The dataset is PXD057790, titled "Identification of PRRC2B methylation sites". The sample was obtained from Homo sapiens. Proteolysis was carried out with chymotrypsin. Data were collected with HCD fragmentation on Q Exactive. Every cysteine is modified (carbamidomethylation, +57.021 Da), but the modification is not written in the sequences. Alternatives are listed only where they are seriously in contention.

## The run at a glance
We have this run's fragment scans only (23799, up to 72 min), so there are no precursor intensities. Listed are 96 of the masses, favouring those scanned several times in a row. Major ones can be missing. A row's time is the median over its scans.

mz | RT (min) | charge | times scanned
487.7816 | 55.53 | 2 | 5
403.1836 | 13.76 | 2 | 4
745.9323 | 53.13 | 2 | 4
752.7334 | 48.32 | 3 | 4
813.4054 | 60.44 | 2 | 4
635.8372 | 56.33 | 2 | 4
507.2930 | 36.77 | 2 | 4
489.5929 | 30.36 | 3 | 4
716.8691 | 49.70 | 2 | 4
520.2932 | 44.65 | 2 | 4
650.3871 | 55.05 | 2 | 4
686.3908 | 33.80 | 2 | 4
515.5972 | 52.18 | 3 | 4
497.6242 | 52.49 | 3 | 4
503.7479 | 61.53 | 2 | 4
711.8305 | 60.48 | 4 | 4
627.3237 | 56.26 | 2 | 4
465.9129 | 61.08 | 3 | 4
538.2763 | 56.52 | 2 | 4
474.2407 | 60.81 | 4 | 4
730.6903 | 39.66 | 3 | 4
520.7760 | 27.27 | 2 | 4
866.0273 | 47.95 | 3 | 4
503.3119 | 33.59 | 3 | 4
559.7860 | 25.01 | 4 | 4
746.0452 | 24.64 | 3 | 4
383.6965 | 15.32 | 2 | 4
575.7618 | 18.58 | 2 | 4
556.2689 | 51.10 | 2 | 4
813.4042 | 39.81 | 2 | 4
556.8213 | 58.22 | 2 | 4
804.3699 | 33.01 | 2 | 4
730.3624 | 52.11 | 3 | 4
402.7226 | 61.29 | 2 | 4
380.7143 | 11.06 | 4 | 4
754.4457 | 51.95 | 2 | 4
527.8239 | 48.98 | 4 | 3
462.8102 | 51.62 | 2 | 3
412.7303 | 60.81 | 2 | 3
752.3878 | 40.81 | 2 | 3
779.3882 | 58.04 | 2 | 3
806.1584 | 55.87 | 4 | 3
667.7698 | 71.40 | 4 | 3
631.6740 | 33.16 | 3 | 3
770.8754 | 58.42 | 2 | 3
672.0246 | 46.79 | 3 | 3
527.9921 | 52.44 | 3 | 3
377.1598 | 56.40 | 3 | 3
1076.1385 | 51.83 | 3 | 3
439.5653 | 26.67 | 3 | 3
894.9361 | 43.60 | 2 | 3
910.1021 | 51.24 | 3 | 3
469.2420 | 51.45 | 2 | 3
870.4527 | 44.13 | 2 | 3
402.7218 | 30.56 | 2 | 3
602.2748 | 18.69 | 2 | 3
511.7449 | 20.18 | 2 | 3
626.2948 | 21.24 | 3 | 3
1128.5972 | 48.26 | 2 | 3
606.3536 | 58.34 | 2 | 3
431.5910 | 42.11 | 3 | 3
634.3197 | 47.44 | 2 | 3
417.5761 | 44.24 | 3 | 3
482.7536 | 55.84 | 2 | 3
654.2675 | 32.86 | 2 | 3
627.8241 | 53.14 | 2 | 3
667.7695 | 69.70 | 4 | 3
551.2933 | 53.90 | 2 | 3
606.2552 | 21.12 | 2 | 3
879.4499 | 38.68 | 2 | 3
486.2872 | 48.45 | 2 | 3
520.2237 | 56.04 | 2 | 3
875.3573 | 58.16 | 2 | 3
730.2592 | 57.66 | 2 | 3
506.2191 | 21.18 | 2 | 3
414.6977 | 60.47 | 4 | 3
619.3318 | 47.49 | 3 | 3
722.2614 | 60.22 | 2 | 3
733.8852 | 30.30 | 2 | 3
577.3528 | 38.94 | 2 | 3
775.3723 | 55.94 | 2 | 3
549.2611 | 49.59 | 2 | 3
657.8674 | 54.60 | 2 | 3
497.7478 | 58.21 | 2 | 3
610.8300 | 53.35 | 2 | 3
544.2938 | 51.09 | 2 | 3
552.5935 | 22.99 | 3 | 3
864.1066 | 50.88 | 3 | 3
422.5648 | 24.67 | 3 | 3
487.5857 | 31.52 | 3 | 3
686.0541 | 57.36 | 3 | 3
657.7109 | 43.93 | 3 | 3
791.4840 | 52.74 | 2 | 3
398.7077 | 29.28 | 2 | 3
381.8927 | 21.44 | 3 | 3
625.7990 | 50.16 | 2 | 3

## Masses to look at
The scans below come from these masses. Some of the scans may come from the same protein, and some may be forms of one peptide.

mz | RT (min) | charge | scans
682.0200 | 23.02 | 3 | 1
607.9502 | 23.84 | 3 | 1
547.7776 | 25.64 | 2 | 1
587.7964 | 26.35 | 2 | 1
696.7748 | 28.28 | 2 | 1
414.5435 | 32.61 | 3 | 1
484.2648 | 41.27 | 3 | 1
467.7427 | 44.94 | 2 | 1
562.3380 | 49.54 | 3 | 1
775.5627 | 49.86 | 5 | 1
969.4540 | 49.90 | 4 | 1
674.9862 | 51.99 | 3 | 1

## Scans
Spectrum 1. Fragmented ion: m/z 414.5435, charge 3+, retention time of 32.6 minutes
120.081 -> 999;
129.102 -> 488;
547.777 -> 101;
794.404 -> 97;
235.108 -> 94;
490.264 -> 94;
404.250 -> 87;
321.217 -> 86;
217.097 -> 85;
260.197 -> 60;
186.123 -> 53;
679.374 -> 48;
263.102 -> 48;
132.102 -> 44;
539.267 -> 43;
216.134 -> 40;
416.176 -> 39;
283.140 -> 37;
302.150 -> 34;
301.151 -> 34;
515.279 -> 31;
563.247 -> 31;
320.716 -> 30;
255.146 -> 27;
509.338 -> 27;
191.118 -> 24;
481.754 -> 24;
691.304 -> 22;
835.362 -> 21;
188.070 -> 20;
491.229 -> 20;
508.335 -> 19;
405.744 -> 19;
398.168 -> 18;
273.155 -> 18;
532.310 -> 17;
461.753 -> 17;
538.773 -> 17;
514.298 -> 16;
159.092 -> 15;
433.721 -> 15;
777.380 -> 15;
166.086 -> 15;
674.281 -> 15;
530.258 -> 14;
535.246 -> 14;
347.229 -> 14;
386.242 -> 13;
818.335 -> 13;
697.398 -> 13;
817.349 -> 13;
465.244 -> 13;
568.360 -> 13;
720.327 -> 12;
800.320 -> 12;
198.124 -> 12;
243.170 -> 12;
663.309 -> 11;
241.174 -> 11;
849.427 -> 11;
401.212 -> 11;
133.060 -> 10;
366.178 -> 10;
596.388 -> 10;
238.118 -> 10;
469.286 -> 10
Fragment ions:
ion	m/z
y1	132.102
y2	260.197
y3	347.229
y4	404.250
y5	532.310
y6	679.374
y7	794.404
y8^2	461.753
y9^2	490.264
y10^2	547.777
b2	263.102
b5	563.247
y2-NH3	243.170
y4-H2O	386.242
y5-H2O	514.298
y5-NH3	515.279
y7-NH3	777.380
y9-NH3^2	481.754
y10-H2O^2	538.773
y10-NH3^2	539.267
a2	235.108
int. GK	186.123
int. SK-H2O	198.124
int. SK	216.134
int. GSK-H2O	255.146
int. GSK	273.155
int. DGK	301.151
int. QGSK	401.212
int. DGKD	416.176
F immonium	120.081
Suggested sequence: FDGKDFQGSKL
Confidence: near certain
From: RNA-binding protein EWS (EWSR1, Q01844)

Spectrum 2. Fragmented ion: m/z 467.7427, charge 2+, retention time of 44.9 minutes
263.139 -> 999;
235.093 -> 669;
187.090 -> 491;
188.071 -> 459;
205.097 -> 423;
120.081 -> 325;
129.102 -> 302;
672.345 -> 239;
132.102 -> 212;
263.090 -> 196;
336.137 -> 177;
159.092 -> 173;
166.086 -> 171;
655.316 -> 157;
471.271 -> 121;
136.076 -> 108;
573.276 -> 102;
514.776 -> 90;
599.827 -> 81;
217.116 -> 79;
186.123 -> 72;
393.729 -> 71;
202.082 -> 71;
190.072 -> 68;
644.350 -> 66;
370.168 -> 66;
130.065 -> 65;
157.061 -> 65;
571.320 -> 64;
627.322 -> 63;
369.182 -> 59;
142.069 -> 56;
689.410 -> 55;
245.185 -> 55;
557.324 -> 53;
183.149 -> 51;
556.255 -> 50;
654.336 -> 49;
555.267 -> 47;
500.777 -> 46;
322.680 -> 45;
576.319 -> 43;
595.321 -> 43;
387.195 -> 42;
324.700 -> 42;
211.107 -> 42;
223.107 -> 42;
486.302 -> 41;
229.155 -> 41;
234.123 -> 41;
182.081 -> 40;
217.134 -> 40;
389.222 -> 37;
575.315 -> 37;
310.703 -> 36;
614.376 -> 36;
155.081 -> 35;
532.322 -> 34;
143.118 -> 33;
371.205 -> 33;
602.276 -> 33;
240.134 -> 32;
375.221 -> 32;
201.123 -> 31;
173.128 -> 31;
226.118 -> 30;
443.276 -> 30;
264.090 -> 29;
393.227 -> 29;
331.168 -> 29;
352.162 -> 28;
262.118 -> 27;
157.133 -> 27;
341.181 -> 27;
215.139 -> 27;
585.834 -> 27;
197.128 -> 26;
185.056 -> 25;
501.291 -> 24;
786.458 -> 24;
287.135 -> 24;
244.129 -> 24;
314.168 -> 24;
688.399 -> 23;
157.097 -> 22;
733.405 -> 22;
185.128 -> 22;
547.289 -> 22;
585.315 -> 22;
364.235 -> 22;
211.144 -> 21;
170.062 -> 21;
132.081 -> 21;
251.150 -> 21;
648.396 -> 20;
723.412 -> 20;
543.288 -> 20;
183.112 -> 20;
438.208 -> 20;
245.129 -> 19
Fragment ions:
ion	m/z
y1	166.086
y2	263.139
y6	733.405
b2	202.082
b4	387.195
b5	573.276
b6	672.345
y2-H2O	245.129
b2-NH3	185.056
b4-NH3	370.168
b5-H2O	555.267
b5-NH3	556.255
b6-H2O	654.336
b6-NH3	655.316
a6	644.350
int. GKWV	471.271
F immonium	120.081
W immonium	159.092
Suggested sequence: SNGKWVPF
Confidence: very likely
From: Dolichyl-diphosphooligosaccharide--protein glycosyltransferase 48 kDa subunit (DDOST, P39656)

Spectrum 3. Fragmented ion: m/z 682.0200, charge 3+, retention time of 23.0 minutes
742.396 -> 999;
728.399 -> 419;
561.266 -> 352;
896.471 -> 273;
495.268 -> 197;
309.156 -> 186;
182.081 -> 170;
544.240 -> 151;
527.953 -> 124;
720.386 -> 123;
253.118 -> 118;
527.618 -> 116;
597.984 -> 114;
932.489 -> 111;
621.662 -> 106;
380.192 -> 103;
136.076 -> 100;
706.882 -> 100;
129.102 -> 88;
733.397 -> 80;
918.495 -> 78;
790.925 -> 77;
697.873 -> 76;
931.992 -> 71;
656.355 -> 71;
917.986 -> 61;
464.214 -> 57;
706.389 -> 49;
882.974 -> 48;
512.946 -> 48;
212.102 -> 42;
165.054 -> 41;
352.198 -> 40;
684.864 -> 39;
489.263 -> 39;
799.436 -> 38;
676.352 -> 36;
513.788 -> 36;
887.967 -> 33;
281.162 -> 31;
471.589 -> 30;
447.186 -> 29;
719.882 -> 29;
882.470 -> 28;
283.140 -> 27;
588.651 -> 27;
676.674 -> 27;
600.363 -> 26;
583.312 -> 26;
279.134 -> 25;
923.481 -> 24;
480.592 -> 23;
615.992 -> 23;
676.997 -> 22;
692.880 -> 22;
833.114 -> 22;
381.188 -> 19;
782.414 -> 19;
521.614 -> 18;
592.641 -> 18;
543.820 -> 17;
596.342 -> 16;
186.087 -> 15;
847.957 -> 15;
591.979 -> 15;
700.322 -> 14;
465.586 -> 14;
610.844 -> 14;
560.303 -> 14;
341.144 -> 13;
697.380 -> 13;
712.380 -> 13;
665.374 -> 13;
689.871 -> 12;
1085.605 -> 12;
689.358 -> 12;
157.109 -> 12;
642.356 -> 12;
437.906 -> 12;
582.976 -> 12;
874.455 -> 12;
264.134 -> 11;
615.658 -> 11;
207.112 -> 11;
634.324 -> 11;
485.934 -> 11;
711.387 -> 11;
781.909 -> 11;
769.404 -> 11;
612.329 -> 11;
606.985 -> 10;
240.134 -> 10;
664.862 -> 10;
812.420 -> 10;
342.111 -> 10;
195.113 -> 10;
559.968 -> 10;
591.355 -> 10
Fragment ions:
ion	m/z
y1	182.081
y2	253.118
y4	464.214
y5	561.266
b9^2	513.788
b12^2	656.355
b13^2	706.882
b14^2	742.396
b15^2	790.925
b17^2	896.471
b18^2	931.992
y4-NH3	447.186
y5-NH3	544.240
b13-H2O^2	697.873
b15-NH3^2	782.414
b18-NH3^2	923.481
int. NA	186.087
int. PP	195.113
int. PN	212.102
int. PNA	283.140
int. PPN	309.156
int. APPN	380.192
Y immonium	136.076
b18^2+i	932.489
Suggested sequence: RVGPVSHHRVGETAPPNAY
Confidence: near certain
From: Dolichyl-diphosphooligosaccharide--protein glycosyltransferase 48 kDa subunit (DDOST, P39656)

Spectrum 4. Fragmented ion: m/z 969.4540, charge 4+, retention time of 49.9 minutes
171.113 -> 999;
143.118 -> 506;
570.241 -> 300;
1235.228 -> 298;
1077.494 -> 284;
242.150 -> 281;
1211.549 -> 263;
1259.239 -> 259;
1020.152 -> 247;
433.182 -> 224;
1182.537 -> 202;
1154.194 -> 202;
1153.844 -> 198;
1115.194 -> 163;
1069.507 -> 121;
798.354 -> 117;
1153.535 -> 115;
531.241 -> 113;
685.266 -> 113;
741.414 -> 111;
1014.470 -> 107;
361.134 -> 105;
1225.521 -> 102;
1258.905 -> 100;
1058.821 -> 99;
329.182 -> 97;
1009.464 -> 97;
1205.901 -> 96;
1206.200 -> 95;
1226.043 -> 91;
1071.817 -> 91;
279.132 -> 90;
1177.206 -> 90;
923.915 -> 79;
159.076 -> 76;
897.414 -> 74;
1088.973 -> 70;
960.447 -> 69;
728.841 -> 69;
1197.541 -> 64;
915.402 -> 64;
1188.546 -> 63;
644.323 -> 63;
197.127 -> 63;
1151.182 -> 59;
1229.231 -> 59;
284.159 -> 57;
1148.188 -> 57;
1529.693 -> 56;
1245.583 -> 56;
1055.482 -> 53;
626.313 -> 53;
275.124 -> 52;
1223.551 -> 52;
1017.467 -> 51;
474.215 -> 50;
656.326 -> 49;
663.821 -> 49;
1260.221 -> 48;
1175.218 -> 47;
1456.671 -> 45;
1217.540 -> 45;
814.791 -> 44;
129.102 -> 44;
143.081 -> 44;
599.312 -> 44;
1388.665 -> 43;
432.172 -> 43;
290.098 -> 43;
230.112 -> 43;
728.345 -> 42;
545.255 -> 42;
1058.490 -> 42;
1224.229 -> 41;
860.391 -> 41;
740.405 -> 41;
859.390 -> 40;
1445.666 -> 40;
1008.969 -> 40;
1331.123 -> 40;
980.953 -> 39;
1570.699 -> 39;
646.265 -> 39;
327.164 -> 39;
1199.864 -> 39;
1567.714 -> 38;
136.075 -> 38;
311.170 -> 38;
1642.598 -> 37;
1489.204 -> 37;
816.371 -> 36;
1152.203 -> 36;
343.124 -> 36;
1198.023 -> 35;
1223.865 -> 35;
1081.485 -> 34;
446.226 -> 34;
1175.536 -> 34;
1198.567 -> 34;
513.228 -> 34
Fragment ions:
ion	m/z
y3	433.182
y4	570.241
y5	685.266
y6	798.354
y7	897.414
y9	1069.507
y10^2	599.312
y11^2	663.821
y12^2	728.345
y13	1570.699
y14^2	859.390
y15^2	923.915
y17^2	1008.969
y18^2	1088.973
y21^2	1225.521
y26^2	1529.693
y26^3	1020.152
y27^3	1058.490
y28^3	1077.494
y29^3	1115.194
y30^3	1153.535
y31^3	1182.537
y32^3	1211.549
y33^3	1235.228
y34^3	1258.905
b2	171.113
b3	242.150
b4	329.182
b6	531.241
b7	644.323
b9	816.371
b13^2	656.326
b20^2	1014.470
b28^2	1489.204
y15-NH3^2	915.402
b4-H2O	311.170
b6-H2O	513.228
b7-H2O	626.313
a2	143.118
int. AA	143.081
int. AS	159.076
int. AAS	230.112
int. HH	275.124
int. SSD	290.098
int. ASSD	361.134
Y immonium	136.075
y12^2+i	728.841
y17^2+i	1009.464
y27^3+i	1058.821
y34^3+i	1259.239
Suggested sequence: VAASSDIGDPLRELGSECGIEFDEEKTAVIDHHNY with an M+1 precursor
Confidence: near certain
From: Dolichyl-diphosphooligosaccharide--protein glycosyltransferase 48 kDa subunit (DDOST, P39656)

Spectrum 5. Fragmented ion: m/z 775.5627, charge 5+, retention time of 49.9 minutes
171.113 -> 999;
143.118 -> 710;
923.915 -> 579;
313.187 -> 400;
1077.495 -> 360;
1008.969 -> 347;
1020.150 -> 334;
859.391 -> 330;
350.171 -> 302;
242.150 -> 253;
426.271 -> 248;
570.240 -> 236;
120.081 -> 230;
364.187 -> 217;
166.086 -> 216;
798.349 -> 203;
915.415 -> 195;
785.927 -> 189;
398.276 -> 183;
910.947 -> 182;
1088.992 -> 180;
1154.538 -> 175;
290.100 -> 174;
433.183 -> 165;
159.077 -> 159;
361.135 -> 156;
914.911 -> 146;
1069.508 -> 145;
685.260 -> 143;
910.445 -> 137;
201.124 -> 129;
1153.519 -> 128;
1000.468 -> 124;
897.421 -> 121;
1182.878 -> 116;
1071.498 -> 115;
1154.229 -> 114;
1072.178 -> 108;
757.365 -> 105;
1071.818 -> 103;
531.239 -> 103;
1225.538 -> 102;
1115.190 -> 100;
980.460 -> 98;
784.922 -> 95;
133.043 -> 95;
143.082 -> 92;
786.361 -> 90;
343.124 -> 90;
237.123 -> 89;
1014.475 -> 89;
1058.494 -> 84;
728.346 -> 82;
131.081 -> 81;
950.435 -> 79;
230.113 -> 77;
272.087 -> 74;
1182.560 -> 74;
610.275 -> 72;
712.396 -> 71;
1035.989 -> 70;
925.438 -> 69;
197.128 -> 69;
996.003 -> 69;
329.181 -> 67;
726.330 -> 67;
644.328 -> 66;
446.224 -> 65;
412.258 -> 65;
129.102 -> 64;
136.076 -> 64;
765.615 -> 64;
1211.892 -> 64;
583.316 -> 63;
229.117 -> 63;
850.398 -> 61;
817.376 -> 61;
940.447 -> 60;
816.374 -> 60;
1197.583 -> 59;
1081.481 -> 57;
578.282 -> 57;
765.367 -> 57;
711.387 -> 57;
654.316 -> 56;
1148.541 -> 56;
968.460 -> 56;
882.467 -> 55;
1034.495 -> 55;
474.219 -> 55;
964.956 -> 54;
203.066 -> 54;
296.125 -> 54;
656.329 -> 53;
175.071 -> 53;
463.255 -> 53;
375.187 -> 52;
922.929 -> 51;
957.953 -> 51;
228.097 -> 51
Fragment ions:
ion	m/z
y2	296.125
y3	433.183
y4	570.240
y5	685.260
y6	798.349
y7	897.421
y8	968.460
y9	1069.508
y10	1197.583
y12^2	728.346
y14^2	859.391
y15^2	923.915
y16^2	980.460
y17^2	1008.969
y18^2	1088.992
y18^3	726.330
y19^2	1153.519
y21^2	1225.538
y26^3	1020.150
y27^3	1058.494
y28^3	1077.495
y29^3	1115.190
y31^3	1182.560
b2	171.113
b3	242.150
b4	329.181
b6	531.239
b7	644.328
b9	816.374
b13^2	656.329
b19^2	957.953
b20^2	1014.475
y8-H2O	950.435
y14-H2O^2	850.398
y15-H2O^2	914.911
y15-NH3^2	915.415
y17-NH3^2	1000.468
a2	143.118
int. AS-CO	131.081
int. AA	143.082
int. AS	159.077
int. SS	175.071
int. DI-CO	201.124
int. SD	203.066
int. DI	229.117
int. AAS	230.113
int. SSD-H2O	272.087
int. SSD	290.100
int. ASSD	361.135
F immonium	120.081
C(cam) immonium	133.043
Y immonium	136.076
b9+i	817.376
Suggested sequence: VAASSDIGDPLRELGSECGIEFDEEKTAVIDHHNY
Confidence: near certain
From: Dolichyl-diphosphooligosaccharide--protein glycosyltransferase 48 kDa subunit (DDOST, P39656)

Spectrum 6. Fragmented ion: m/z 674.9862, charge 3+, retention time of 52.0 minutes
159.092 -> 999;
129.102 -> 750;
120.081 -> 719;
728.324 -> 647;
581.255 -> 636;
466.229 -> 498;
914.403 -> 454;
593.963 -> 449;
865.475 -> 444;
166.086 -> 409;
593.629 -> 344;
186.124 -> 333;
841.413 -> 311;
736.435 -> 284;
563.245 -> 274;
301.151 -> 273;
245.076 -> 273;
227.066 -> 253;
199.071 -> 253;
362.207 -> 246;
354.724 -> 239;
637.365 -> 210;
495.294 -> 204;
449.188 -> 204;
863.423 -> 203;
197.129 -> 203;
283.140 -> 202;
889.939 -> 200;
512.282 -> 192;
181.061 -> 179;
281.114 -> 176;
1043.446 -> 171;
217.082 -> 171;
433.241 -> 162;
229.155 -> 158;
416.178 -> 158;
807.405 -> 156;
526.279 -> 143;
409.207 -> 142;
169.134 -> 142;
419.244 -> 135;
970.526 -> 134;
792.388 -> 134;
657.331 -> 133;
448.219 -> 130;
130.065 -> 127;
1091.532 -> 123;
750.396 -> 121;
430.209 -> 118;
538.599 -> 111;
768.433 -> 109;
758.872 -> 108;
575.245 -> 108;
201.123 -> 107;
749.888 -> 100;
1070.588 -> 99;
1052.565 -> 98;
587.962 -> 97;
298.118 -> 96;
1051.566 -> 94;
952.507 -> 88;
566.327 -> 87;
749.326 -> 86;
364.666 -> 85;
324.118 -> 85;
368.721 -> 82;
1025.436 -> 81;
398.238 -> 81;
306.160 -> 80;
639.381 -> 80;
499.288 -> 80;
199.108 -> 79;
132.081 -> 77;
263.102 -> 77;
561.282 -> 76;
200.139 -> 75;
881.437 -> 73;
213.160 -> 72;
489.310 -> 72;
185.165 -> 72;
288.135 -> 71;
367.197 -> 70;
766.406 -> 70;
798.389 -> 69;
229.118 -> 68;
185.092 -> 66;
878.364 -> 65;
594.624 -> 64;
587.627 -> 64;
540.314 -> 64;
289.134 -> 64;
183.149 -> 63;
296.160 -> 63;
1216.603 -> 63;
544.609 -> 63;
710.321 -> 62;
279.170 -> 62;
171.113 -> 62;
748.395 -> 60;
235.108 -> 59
Fragment ions:
ion	m/z
y1	166.086
y2	281.114
y3	409.207
y4	466.229
y5	581.255
y6	728.324
y6^2	364.666
y7	914.403
y8	1043.446
y15^2	841.413
y16^2	889.939
y16^3	593.629
b2	245.076
b9	881.437
y2-H2O	263.102
y4-H2O	448.219
y5-H2O	563.245
y7-NH3^2	449.188
y8-H2O	1025.436
b2-H2O	227.066
b3-H2O	324.118
b8-H2O	792.388
b9-H2O	863.423
b11-H2O	1091.532
a2	217.082
int. AV	171.113
int. GK	186.124
int. PT	199.108
int. AK	200.139
int. VE-CO	201.123
int. VE	229.118
int. PPT	296.160
int. DGK	301.151
int. PPTA	367.197
int. PTAK	398.238
int. DGKD	416.178
int. PPTAK	495.294
int. PTAKAA	540.314
int. PPTAKA	566.327
F immonium	120.081
W immonium	159.092
y16^3+i	593.963
Suggested sequence: EDPPTAKAAVEWFDGKDF
Confidence: near certain
From: RNA-binding protein EWS (EWSR1, Q01844)

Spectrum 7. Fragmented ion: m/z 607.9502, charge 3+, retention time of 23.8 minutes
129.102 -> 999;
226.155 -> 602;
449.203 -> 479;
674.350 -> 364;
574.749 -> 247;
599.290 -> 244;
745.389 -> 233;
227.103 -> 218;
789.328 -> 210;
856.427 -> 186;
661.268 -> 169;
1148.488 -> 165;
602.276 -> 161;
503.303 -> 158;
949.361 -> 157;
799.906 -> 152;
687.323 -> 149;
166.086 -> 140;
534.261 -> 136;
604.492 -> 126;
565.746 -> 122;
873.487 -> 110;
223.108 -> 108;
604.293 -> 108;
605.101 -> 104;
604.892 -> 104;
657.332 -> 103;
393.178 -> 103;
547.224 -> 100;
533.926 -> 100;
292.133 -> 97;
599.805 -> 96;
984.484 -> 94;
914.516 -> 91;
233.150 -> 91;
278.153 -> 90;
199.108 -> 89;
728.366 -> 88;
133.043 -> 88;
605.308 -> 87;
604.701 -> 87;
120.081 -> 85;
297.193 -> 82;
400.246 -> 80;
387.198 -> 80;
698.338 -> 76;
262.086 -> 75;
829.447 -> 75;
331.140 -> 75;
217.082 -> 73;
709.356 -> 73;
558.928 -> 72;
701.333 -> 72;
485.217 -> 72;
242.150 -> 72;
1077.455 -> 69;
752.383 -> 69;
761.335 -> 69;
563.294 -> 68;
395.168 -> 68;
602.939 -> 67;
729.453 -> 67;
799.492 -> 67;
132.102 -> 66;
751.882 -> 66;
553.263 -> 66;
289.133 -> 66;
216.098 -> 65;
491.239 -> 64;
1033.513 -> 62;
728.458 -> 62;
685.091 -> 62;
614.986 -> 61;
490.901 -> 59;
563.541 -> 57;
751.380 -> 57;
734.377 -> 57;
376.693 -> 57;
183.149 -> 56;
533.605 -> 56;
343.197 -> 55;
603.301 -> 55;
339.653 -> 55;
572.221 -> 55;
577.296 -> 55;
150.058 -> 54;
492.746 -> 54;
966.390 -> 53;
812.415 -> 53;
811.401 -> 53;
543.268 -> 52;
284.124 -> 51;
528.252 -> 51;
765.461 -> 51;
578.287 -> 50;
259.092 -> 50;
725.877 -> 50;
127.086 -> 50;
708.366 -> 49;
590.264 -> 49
Fragment ions:
ion	m/z
y1	166.086
y2	223.108
y4	449.203
y5	577.296
y6	674.350
y7	745.389
y8	873.487
y9	1033.513
b3	387.198
b4	547.224
b5	661.268
b5^2	331.140
b6	789.328
b6^2	395.168
b7	949.361
b8	1077.455
b9	1148.488
b9^2	574.749
b11^2	687.323
y6-NH3	657.332
y7-NH3	728.366
b9-H2O^2	565.746
a6	761.335
precursor-NH3^3	602.276
int. PEG	284.124
int. KAP	297.193
F immonium	120.081
C(cam) immonium	133.043
Suggested sequence: RTECNQCKAPKPEGF
Confidence: near certain
From: RNA-binding protein EWS (EWSR1, Q01844)

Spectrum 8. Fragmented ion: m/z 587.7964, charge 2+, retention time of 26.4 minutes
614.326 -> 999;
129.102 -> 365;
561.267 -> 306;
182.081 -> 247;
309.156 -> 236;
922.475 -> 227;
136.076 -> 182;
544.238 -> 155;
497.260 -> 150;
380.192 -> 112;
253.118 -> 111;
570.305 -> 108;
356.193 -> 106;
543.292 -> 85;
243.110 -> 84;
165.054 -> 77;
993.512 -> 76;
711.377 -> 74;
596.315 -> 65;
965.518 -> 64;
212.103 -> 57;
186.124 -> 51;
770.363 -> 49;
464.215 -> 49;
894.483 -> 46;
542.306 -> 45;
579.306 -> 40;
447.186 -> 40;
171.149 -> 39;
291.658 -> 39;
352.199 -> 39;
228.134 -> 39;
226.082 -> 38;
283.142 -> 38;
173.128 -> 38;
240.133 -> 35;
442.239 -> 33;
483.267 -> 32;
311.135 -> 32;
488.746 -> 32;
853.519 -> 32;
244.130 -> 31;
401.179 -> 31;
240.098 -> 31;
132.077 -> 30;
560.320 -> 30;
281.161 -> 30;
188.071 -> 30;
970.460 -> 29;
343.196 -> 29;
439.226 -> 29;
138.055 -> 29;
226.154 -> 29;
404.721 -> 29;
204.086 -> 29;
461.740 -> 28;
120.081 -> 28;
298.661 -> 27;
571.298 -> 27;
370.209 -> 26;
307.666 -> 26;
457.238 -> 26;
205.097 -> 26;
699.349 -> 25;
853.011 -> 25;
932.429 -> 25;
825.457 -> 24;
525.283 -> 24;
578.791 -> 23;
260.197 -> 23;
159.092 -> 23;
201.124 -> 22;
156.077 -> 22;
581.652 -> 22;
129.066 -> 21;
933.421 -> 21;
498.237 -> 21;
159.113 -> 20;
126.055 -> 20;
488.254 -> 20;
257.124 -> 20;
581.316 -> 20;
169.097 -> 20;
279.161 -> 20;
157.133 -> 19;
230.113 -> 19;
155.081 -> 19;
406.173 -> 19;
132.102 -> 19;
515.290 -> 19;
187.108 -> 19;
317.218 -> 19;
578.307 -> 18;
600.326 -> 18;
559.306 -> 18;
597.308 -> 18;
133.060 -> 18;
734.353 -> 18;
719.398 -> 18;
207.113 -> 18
Relative to scan 3, the neutral mass is about 869.46 Da lighter. Shared peaks include scan 3's y1, y2, y4 and y5. Shifted by that mass, divided by the ion's charge: that scan's b14^2 to 307.666 (b6^2 here), b15^2 to 356.193 (b7^2 here), b17^2 to 461.740 (b9^2 here), b18^2 to 497.260 (b10^2 here).
Fragment ions:
ion	m/z
y1	182.081
y2	253.118
y4	464.215
y5	561.267
b4	442.239
b5	543.292
b6	614.326
b6^2	307.666
b7	711.377
b7^2	356.193
b8^2	404.721
b9	922.475
b9^2	461.740
b10	993.512
b10^2	497.260
y4-NH3	447.186
y5-NH3	544.238
b5-H2O	525.283
b6-H2O	596.315
b6-H2O^2	298.661
b10-H2O^2	488.254
b10-NH3^2	488.746
a5	515.290
a9	894.483
a10	965.518
precursor-H2O^2	578.791
int. AP	169.097
int. PN	212.103
int. PNA	283.142
int. PPN	309.156
int. APPN	380.192
Y immonium	136.076
Suggested sequence: RVGETAPPNAY
Confidence: near certain
From: Dolichyl-diphosphooligosaccharide--protein glycosyltransferase 48 kDa subunit (DDOST, P39656)

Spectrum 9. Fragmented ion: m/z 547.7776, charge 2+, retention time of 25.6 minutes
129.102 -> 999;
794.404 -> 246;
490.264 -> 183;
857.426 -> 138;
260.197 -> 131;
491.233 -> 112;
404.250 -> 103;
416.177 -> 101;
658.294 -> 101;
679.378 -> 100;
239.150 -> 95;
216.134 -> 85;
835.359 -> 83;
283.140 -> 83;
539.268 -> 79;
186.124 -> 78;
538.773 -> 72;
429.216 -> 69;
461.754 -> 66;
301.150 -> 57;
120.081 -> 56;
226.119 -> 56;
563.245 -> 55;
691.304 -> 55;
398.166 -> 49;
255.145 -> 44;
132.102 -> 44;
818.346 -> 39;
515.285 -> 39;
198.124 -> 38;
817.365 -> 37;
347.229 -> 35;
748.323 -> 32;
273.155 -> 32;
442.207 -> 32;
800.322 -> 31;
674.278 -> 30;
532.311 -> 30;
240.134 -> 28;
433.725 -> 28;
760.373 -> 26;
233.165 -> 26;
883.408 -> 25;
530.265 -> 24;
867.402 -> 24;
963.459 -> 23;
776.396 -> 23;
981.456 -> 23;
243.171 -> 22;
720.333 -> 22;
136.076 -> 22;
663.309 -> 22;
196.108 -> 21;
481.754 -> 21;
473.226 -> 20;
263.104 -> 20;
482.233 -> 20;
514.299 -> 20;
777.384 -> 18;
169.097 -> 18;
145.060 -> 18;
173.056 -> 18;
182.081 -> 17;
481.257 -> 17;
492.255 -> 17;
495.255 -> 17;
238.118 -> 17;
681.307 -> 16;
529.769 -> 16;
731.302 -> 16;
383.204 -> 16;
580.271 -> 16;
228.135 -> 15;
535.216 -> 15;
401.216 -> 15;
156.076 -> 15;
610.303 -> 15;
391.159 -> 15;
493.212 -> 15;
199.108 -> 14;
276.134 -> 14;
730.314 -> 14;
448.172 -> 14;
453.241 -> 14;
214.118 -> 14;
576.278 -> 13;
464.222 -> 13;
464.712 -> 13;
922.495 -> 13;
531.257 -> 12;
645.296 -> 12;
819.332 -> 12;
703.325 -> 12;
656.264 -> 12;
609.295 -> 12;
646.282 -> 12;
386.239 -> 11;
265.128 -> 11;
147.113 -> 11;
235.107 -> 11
Against scan 1, this peptide measures about 147.07 Da lighter. Shared peaks include that scan's y2, y3, y4, y5, y6, y7, y8^2 and y9^2. Shifted by that mass: scan 1's b5 to 416.177 (b4 here).
Fragment ions:
ion	m/z
y1	132.102
y2	260.197
y3	347.229
y4	404.250
y5	532.311
y6	679.378
y7	794.404
y8	922.495
y8^2	461.754
y9^2	490.264
b2	173.056
b3	301.150
b4	416.177
b5	563.245
b6	691.304
b7	748.323
b8	835.359
b9	963.459
b9^2	482.233
y2-NH3	243.171
y4-H2O	386.239
y5-H2O	514.299
y5-NH3	515.285
y7-H2O	776.396
y7-NH3	777.384
y8-NH3^2	453.241
y9-H2O^2	481.257
y9-NH3^2	481.754
b3-H2O	283.140
b4-H2O	398.166
b6-NH3	674.278
b7-H2O	730.314
b7-NH3	731.302
b9-H2O^2	473.226
a2	145.060
a3	273.155
a6	663.309
a7	720.333
precursor-H2O^2	538.773
precursor-NH3^2	539.268
int. GK	186.124
int. SK-H2O	198.124
int. SK	216.134
int. DF-CO	235.107
int. DF	263.104
int. FQ	276.134
int. DFQ	391.159
int. QGSK	401.216
F immonium	120.081
Suggested sequence: DGKDFQGSKL
Confidence: near certain
From: RNA-binding protein EWS (EWSR1, Q01844)

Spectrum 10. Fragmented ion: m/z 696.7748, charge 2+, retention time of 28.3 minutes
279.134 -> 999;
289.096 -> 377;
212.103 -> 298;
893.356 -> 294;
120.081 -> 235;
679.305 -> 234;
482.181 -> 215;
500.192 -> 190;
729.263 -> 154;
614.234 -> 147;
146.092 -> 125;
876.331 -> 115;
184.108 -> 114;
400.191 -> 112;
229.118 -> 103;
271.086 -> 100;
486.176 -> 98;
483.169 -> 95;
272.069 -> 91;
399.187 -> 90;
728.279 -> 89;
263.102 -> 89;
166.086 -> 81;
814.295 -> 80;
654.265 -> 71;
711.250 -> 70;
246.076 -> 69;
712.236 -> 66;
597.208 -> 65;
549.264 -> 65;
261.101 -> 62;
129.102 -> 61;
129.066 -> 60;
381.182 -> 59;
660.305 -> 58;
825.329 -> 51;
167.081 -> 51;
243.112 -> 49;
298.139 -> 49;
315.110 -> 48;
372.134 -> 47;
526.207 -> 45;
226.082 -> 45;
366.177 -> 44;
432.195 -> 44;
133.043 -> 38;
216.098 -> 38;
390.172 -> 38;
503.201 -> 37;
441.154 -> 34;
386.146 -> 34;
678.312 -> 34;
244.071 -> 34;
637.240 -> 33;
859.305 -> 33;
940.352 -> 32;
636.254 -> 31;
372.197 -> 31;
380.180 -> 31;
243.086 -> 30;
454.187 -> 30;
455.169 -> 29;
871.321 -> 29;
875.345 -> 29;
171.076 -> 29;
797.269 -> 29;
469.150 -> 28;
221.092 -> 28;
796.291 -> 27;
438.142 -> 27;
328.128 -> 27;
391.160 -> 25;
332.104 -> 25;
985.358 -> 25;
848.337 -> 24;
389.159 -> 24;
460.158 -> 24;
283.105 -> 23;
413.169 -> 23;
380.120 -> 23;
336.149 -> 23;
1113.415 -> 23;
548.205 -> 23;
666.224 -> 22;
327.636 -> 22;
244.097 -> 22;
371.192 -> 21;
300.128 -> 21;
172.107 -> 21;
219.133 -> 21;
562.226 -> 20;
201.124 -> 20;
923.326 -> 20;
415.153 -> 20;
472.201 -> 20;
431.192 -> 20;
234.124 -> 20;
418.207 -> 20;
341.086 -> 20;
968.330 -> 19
Fragment ions:
ion	m/z
y1	166.086
y8	893.356
b2	289.096
b3	386.146
b4	500.192
b6	654.265
b7	814.295
b8	871.321
b9	985.358
b10	1113.415
y2-NH3	263.102
y3-NH3	391.160
y5-NH3	562.226
y8-NH3	876.331
b2-H2O	271.086
b2-NH3	272.069
b4-H2O	482.181
b4-NH3	483.169
b6-H2O	636.254
b6-NH3	637.240
b7-NH3	797.269
b9-NH3	968.330
a2	261.101
int. GNQ	300.128
int. PGC	315.110
int. CGN	332.104
int. PNPG	366.177
int. CPN	372.134
int. CGNQ	460.158
int. PGCGN	486.176
int. PNPGC	526.207
int. PGCGNQ	614.234
F immonium	120.081
C(cam) immonium	133.043
Suggested sequence: QCPNPGCGNQNF
Confidence: near certain
From: RNA-binding protein EWS (EWSR1, Q01844)

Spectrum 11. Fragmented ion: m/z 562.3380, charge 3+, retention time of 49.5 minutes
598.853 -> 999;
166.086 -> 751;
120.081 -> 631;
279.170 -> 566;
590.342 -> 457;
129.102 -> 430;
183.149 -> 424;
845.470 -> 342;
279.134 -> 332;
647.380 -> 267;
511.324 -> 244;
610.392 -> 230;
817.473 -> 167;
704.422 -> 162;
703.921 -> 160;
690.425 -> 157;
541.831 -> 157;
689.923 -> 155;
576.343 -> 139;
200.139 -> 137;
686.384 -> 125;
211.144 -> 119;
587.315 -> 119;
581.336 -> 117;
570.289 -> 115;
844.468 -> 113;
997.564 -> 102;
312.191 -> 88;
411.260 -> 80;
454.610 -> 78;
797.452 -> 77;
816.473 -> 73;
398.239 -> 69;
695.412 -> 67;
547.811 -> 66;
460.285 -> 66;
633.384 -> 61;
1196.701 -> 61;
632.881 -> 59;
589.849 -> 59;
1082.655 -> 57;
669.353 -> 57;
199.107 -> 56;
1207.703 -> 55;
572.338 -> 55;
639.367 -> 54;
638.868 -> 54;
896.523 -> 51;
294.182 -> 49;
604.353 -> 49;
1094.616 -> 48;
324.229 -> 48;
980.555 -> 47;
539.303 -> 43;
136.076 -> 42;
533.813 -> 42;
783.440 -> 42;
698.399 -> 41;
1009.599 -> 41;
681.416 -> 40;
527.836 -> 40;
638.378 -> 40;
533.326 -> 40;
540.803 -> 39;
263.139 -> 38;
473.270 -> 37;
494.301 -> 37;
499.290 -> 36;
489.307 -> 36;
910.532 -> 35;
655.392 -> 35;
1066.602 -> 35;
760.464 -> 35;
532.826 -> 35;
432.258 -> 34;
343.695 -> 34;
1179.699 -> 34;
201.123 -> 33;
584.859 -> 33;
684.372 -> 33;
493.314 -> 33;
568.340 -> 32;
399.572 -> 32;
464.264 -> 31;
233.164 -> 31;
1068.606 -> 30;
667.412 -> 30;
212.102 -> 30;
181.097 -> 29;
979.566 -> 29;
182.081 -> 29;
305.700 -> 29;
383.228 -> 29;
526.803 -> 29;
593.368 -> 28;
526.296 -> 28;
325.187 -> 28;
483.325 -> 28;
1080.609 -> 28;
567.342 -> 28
Fragment ions:
ion	m/z
y1	166.086
y2	279.170
y4	489.307
b2	200.139
b4	398.239
b5	511.324
b6	610.392
b6^2	305.700
b7	667.412
b11	1082.655
b11^2	541.831
b12	1196.701
b12^2	598.853
b13^2	647.380
b14^2	703.921
b15^2	760.464
b5-H2O	493.314
b5-NH3	494.301
b6-NH3	593.368
b11-H2O^2	532.826
b12-H2O^2	589.849
b12-NH3^2	590.342
b13-H2O^2	638.378
b13-NH3^2	638.868
b14-NH3^2	695.412
a5	483.325
int. PT-H2O	181.097
int. PI-CO	183.149
int. PT	199.107
int. SL	201.123
int. PI	211.144
int. NP	212.102
int. PTI-H2O	294.182
int. PTI	312.191
int. PIL	324.229
int. LNP	325.187
int. APTI	383.228
int. PTIV	411.260
F immonium	120.081
b11-H2O^2+i	533.326
b13-NH3^2+i	639.367
b14^2+i	704.422
Suggested sequence: KAPTIVGKSSLNPILF
Confidence: near certain
From: Dolichyl-diphosphooligosaccharide--protein glycosyltransferase 48 kDa subunit (DDOST, P39656)

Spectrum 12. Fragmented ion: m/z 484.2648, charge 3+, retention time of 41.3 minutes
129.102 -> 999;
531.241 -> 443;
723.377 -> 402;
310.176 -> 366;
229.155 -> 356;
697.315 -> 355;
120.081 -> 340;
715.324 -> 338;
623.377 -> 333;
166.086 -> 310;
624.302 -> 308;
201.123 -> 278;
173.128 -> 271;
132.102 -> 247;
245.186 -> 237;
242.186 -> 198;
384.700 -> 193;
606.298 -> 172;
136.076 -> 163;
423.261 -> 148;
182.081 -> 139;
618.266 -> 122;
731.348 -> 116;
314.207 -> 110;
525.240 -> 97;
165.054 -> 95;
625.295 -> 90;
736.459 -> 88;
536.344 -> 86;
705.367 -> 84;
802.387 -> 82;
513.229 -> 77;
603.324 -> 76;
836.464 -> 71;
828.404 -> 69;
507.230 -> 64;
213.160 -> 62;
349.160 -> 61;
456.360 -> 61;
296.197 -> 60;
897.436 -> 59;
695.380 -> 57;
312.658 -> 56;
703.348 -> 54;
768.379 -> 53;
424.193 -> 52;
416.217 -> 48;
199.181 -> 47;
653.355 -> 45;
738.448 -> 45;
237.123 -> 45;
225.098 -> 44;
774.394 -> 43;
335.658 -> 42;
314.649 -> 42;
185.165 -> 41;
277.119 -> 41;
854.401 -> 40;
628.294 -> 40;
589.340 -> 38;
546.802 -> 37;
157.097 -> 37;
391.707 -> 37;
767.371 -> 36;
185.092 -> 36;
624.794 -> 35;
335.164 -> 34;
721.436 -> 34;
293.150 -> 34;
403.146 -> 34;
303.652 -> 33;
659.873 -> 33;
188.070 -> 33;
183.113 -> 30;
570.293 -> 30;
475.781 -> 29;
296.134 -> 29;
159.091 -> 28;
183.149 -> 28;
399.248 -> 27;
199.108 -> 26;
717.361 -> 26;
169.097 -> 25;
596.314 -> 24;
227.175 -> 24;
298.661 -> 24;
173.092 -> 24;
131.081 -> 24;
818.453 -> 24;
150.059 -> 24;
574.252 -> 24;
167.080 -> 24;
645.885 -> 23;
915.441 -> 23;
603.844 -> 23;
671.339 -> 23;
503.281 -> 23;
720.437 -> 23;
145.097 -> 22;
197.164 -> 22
Fragment ions:
ion	m/z
y1	182.081
y2	310.176
y3	423.261
y4	536.344
y5	623.377
y6	736.459
b4	416.217
b5	531.241
b6	628.294
b6^2	314.649
b7	715.324
b8	828.404
b9	915.441
y2-NH3	293.150
b5-H2O	513.229
b7-H2O	697.315
b7-H2O^2	349.160
b9-H2O	897.436
int. LSL-H2O	296.197
int. LSL	314.207
int. TADD	403.146
Y immonium	136.076
Suggested sequence: KTADDPSLSLIKY
Confidence: near certain
From: Dolichyl-diphosphooligosaccharide--protein glycosyltransferase 48 kDa subunit (DDOST, P39656)

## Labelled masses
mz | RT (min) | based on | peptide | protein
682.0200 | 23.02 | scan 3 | RVGPVSHHRVGETAPPNAY | DDOST
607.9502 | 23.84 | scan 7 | RTECNQCKAPKPEGF | EWSR1
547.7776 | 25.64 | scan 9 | DGKDFQGSKL | EWSR1
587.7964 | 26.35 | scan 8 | RVGETAPPNAY | DDOST
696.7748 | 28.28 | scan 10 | QCPNPGCGNQNF | EWSR1
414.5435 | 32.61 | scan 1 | FDGKDFQGSKL | EWSR1
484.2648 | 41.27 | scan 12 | KTADDPSLSLIKY | DDOST
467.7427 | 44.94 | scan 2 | SNGKWVPF | DDOST
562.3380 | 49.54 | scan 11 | KAPTIVGKSSLNPILF | DDOST
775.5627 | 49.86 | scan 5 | VAASSDIGDPLRELGSECGIEFDEEKTAVIDHHNY | DDOST
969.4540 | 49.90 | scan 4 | VAASSDIGDPLRELGSECGIEFDEEKTAVIDHHNY with an M+1 precursor | DDOST
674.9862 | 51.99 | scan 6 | EDPPTAKAAVEWFDGKDF | EWSR1

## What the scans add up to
- Scans 1, 6, 7, 9 and 10: 5 peptides of RNA-binding protein EWS (EWSR1, Q01844). These scans cover residues 418-440, 523-534 and 537-551 of its 656 residues.
- Scans 2, 3, 4, 5, 8, 11 and 12: 6 peptides of Dolichyl-diphosphooligosaccharide--protein glycosyltransferase 48 kDa subunit (DDOST, P39656). These scans cover residues 77-89, 128-162, 182-197, 307-325 and 341-348 of its 456 residues.